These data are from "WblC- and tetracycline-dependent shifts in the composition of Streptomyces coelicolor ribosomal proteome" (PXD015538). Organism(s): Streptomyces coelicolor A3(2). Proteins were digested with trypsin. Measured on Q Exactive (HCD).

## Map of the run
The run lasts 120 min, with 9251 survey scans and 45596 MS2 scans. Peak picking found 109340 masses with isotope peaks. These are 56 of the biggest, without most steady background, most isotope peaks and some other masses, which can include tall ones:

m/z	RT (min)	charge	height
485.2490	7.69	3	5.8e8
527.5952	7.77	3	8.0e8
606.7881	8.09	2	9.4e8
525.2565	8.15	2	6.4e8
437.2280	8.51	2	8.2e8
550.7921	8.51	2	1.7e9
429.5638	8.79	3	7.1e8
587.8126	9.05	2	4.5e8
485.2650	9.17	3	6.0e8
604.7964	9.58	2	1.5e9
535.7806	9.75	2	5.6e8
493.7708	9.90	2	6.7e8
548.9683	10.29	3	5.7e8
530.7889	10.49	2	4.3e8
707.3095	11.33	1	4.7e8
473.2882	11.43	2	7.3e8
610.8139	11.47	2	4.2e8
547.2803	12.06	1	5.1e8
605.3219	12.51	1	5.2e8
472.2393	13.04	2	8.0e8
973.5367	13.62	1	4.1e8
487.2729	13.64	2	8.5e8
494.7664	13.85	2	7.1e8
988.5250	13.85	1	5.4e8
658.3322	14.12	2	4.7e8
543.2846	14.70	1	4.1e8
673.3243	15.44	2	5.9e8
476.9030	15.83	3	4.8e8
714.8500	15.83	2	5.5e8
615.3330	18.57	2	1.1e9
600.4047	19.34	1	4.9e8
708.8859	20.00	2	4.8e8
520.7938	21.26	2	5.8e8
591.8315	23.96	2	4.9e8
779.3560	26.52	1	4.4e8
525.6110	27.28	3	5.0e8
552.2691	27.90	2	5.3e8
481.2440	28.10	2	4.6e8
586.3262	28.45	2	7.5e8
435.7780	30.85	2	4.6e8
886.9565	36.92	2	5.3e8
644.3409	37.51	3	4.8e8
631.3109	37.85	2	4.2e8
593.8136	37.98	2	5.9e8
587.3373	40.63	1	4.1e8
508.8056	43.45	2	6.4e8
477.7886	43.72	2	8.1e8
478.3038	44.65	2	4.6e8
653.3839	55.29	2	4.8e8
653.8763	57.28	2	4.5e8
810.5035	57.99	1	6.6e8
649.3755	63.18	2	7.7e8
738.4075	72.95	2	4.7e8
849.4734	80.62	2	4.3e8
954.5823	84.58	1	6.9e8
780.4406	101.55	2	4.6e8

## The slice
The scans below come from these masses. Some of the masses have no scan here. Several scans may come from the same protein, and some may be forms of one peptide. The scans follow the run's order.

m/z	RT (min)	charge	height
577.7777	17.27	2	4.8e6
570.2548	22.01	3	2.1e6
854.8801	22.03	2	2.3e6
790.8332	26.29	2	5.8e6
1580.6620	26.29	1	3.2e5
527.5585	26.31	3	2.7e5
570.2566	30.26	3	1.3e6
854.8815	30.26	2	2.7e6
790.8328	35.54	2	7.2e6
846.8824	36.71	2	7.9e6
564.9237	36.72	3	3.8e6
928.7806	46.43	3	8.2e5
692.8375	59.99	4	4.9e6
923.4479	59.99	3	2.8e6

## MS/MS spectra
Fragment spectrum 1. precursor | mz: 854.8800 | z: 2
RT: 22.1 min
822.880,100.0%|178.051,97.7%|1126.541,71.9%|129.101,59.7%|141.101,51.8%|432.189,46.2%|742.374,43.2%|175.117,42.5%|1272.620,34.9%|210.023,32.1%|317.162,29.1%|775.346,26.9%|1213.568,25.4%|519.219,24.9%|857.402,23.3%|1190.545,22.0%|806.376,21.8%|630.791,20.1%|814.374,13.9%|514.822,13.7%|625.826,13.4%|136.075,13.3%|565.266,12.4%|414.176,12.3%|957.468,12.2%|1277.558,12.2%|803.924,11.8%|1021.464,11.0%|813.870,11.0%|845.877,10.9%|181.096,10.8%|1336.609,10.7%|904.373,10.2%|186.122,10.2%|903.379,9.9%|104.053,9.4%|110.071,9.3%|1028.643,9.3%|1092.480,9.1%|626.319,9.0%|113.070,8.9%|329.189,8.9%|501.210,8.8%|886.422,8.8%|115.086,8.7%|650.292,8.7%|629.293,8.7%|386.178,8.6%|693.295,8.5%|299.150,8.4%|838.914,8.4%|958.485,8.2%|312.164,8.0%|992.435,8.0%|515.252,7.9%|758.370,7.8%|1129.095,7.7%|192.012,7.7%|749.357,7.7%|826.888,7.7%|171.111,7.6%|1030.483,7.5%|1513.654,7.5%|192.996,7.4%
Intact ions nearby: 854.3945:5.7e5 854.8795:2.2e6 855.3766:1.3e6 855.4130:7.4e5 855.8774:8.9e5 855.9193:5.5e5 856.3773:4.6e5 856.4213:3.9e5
Peptide call: KGMDSPTADIANM(+15.99)GER - 99%
Protein: Probable cytosol aminopeptidase (pepA, Q9S2Q7)
Fragment annotation:
175.117,y1
693.295,y6
806.376,y7
992.435,y9
1190.545,y11
1277.558,y12
186.122,b2
317.162,b3
432.189,b4
519.219,b5
903.379,b9
629.293,y6-CH4SO
742.374,y7-CH4SO
857.402,y8-CH4SO
904.373,y8-NH3
1126.541,y11-CH4SO
1213.568,y12-CH4SO
299.150,b3-H2O
414.176,b4-H2O
501.210,b5-H2O
822.880,parent-CH4SO^2
845.877,parent-H2O^2
104.053,immonium M

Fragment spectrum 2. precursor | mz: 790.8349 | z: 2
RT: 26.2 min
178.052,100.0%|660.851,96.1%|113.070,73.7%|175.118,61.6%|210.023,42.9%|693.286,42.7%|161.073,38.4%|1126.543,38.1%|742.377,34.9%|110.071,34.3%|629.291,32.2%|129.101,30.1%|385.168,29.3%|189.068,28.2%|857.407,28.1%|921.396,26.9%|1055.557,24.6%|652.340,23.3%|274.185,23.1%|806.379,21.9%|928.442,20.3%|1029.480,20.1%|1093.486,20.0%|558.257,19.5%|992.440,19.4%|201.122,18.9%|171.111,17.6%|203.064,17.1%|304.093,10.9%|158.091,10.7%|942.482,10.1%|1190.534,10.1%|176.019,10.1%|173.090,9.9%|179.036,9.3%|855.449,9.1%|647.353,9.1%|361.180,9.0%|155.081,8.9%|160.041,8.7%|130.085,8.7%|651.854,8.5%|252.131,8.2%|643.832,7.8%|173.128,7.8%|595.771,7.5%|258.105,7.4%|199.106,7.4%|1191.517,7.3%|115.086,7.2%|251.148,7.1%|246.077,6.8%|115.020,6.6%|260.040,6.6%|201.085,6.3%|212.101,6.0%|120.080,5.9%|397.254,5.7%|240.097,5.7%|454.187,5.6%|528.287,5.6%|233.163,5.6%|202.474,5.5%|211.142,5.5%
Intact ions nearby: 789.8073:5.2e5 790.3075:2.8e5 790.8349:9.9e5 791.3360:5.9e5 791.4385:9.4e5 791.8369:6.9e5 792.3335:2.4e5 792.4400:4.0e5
Relative to scan 1, this peptide measures about 128.09 Da lighter. The peaks in common include scan 1's y1, y6, y7, y9 and y11. Shifted by that mass: that scan's b3 to 189.068 (b2 here), b4 to 304.093 (b3 here).
Peptide call: GMDSPTADIANM(+15.99)GER - 99%
Protein: Probable cytosol aminopeptidase (pepA, Q9S2Q7)
Fragment annotation:
175.118,y1
361.180,y3
693.286,y6
806.379,y7
921.396,y8
992.440,y9
1093.486,y10
1190.534,y11
595.771,y11^2
189.068,b2
304.093,b3
158.091,y1-NH3
558.257,y5-CH4SO
629.291,y6-CH4SO
742.377,y7-CH4SO
857.407,y8-CH4SO
928.442,y9-CH4SO
1029.480,y10-CH4SO
1126.543,y11-CH4SO
161.073,a2
385.168,internal-PTAD

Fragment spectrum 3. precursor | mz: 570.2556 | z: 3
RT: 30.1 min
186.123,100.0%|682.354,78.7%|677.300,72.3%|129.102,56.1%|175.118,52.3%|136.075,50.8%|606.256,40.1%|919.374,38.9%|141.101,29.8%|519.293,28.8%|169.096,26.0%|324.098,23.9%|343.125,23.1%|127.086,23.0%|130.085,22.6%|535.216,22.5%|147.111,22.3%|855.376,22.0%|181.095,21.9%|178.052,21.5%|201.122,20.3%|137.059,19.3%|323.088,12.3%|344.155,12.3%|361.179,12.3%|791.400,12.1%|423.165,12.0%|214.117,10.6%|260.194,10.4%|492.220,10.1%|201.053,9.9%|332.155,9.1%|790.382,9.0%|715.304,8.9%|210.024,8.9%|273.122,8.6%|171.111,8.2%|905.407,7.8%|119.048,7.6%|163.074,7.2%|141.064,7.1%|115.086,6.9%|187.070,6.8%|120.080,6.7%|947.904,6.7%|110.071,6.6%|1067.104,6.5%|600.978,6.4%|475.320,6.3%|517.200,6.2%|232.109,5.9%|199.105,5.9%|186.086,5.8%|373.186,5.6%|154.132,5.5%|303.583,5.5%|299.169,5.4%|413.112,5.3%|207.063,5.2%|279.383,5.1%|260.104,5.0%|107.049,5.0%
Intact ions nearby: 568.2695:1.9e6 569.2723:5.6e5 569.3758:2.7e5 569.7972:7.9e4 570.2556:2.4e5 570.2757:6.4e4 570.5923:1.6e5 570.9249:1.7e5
Peptide call: KGM(+15.99)DSPTADIANMGER - 99%
Protein: Probable cytosol aminopeptidase (pepA, Q9S2Q7)
Fragment annotation:
175.118,y1
361.179,y3
181.095,y3^2
492.220,y4
606.256,y5
677.300,y6
790.382,y7
905.407,y8
186.123,b2
535.216,b5
919.374,b9
344.155,y3-NH3
169.096,b2-NH3
517.200,b5-H2O
715.304,b7-H2O
855.376,b9-CH4SO
299.169,internal-IAN

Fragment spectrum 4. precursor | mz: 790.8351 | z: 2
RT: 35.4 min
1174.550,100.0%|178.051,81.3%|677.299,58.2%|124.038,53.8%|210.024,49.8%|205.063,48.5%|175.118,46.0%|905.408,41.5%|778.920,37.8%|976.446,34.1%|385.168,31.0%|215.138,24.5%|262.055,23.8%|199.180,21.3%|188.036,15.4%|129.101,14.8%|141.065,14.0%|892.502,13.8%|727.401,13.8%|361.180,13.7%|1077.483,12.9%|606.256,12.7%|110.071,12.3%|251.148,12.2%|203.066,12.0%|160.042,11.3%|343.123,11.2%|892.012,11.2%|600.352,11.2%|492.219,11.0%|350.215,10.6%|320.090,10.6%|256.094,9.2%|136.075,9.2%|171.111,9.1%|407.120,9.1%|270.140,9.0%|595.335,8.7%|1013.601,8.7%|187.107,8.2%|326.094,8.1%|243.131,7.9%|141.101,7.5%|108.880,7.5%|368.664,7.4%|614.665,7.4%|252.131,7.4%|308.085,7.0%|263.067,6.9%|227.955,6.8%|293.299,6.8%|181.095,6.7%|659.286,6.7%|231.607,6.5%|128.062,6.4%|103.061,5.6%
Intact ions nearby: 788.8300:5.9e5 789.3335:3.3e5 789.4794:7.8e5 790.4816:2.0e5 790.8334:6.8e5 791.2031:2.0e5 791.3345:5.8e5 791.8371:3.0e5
Against scan 3, this peptide measures about 128.09 Da lighter. The peaks in common include that scan's y1, y3, y4, y5, y6 and y8. Moved by the same mass: scan 3's b5 to 407.120 (b4 here).
Peptide call: GM(+15.99)DSPTADIANMGER - 99%
Protein: Probable cytosol aminopeptidase (pepA, Q9S2Q7)
Fragment annotation:
175.118,y1
361.180,y3
492.219,y4
606.256,y5
677.299,y6
905.408,y8
976.446,y9
1077.483,y10
1174.550,y11
205.063,b2
320.090,b3
407.120,b4
659.286,y6-H2O
141.065,b2-CH4SO
343.123,b4-CH4SO
252.131,internal-PTA-H2O
270.140,internal-PTA
385.168,internal-PTAD

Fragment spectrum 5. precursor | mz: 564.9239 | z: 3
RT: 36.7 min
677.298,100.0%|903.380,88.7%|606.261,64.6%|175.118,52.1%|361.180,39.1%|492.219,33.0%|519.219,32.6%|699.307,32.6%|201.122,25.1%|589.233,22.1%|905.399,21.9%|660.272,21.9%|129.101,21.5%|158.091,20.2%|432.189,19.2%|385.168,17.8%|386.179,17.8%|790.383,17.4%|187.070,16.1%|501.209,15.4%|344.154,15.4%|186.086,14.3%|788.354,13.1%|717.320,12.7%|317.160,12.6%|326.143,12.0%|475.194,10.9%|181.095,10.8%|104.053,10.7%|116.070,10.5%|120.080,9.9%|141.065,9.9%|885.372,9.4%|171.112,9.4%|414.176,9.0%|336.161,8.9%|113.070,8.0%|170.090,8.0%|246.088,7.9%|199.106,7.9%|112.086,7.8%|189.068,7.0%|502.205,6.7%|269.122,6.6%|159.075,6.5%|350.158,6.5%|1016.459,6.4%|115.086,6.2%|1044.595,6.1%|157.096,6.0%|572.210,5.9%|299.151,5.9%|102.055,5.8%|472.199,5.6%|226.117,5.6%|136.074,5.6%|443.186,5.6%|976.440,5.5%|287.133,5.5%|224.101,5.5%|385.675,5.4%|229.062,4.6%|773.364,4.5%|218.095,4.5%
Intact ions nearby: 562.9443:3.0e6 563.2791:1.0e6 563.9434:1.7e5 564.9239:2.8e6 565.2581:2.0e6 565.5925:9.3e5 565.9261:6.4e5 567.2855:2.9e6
Relative to scan 3, this peptide measures about 16.00 Da lighter. Recurring here: that scan's y1, y3, y3^2, y4, y5, y6, y7 and y8. Shifted by that mass: that scan's b5 to 519.219, b9 to 903.380.
Peptide call: KGMDSPTADIANMGER - 99%
Protein: Probable cytosol aminopeptidase (pepA, Q9S2Q7)
Fragment annotation:
175.118,y1
361.180,y3
181.095,y3^2
492.219,y4
606.261,y5
677.298,y6
790.383,y7
905.399,y8
976.440,y9
317.160,b3
432.189,b4
519.219,b5
717.320,b7
788.354,b8
903.380,b9
1016.459,b10
158.091,y1-NH3
287.133,y2-NH3
344.154,y3-NH3
475.194,y4-NH3
589.233,y5-NH3
660.272,y6-NH3
773.364,y7-NH3
299.151,b3-H2O
414.176,b4-H2O
501.209,b5-H2O
699.307,b7-H2O
350.158,b7-H2O^2
385.675,b8-H2O^2
885.372,b9-H2O
443.186,b9-H2O^2
159.075,internal-AD-CO
171.112,internal-PT-CO
186.086,internal-AN
187.070,internal-AD
189.068,internal-GM
199.106,internal-PT
218.095,internal-NM-CO
246.088,internal-NM
385.168,internal-PTAD
102.055,immonium E
104.053,immonium M
112.086,immonium R-NH3

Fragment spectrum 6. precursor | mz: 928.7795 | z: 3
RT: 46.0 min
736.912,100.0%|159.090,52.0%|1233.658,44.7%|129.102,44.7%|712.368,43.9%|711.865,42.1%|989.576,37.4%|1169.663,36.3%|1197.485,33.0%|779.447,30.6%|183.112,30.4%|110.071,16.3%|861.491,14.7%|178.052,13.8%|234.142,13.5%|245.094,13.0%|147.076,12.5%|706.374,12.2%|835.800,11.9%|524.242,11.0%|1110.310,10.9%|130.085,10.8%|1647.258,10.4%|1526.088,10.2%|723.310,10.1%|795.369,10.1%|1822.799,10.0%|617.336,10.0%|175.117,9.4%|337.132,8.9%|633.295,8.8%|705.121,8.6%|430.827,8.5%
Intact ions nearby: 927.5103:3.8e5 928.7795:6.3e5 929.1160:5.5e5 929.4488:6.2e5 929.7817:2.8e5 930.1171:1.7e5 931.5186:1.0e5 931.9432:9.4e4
Peptide call: SAVHEAAEESGEPAWPM(+15.99)PLPEHLRK - 90%
Protein: Probable cytosol aminopeptidase (pepA, Q9S2Q7)
Fragment annotation:
779.447,y6
989.576,y8
1233.658,y10
617.336,y10^2
524.242,b5
795.369,b8
1197.485,b12
129.102,y1-H2O
130.085,y1-NH3
1169.663,y10-CH4SO
110.071,immonium H
159.090,immonium W

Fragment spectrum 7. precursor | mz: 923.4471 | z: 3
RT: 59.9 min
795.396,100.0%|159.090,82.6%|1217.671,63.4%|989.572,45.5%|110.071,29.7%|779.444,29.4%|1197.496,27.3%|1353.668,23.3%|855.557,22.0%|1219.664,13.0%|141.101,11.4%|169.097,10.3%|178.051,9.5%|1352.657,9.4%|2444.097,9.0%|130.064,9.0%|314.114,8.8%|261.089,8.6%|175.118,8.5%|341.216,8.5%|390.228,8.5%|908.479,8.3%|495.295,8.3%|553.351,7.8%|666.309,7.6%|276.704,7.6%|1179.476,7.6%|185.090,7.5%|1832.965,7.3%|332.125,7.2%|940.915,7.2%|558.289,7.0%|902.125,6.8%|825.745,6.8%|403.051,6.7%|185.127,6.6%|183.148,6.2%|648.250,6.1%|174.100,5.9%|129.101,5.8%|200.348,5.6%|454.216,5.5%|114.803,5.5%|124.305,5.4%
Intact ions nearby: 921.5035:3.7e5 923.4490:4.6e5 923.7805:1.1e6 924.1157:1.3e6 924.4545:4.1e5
Relative to scan 6, this peptide measures about 16.00 Da lighter. Shared peaks include that scan's b12, y6 and y8. Shifted by that mass: that scan's y10 to 1217.671.
Peptide call: SAVHEAAEESGEPAWPMPLPEHLRK - 90%
Protein: Probable cytosol aminopeptidase (pepA, Q9S2Q7)
Fragment annotation:
553.351,y4
779.444,y6
390.228,y6^2
989.572,y8
495.295,y8^2
1217.671,y10
666.309,b7
1197.496,b12
129.101,y1-H2O
1179.476,b12-H2O
141.101,internal-PA-CO
169.097,internal-PA
110.071,immonium H
159.090,immonium W

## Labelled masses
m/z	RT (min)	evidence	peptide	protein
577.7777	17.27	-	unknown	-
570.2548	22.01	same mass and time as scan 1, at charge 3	KGMDSPTADIANM(+15.99)GER	pepA
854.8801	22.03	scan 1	KGMDSPTADIANM(+15.99)GER	pepA
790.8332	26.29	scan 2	GMDSPTADIANM(+15.99)GER	pepA
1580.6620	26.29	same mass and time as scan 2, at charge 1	GMDSPTADIANM(+15.99)GER	pepA
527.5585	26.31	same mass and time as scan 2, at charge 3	GMDSPTADIANM(+15.99)GER	pepA
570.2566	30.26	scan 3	KGM(+15.99)DSPTADIANMGER	pepA
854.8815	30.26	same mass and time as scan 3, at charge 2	KGM(+15.99)DSPTADIANMGER	pepA
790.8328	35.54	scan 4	GM(+15.99)DSPTADIANMGER	pepA
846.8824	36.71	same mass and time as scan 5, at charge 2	KGMDSPTADIANMGER	pepA
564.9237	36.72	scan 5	KGMDSPTADIANMGER	pepA
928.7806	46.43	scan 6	SAVHEAAEESGEPAWPM(+15.99)PLPEHLRK	pepA
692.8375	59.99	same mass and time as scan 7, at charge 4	SAVHEAAEESGEPAWPMPLPEHLRK	pepA
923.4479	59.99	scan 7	SAVHEAAEESGEPAWPMPLPEHLRK	pepA

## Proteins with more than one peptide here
- Scans 1, 2, 3, 4, 5, 6 and 7: 3 peptides of Probable cytosol aminopeptidase (pepA, Q9S2Q7). These scans cover residues 413-452 of its 517 residues.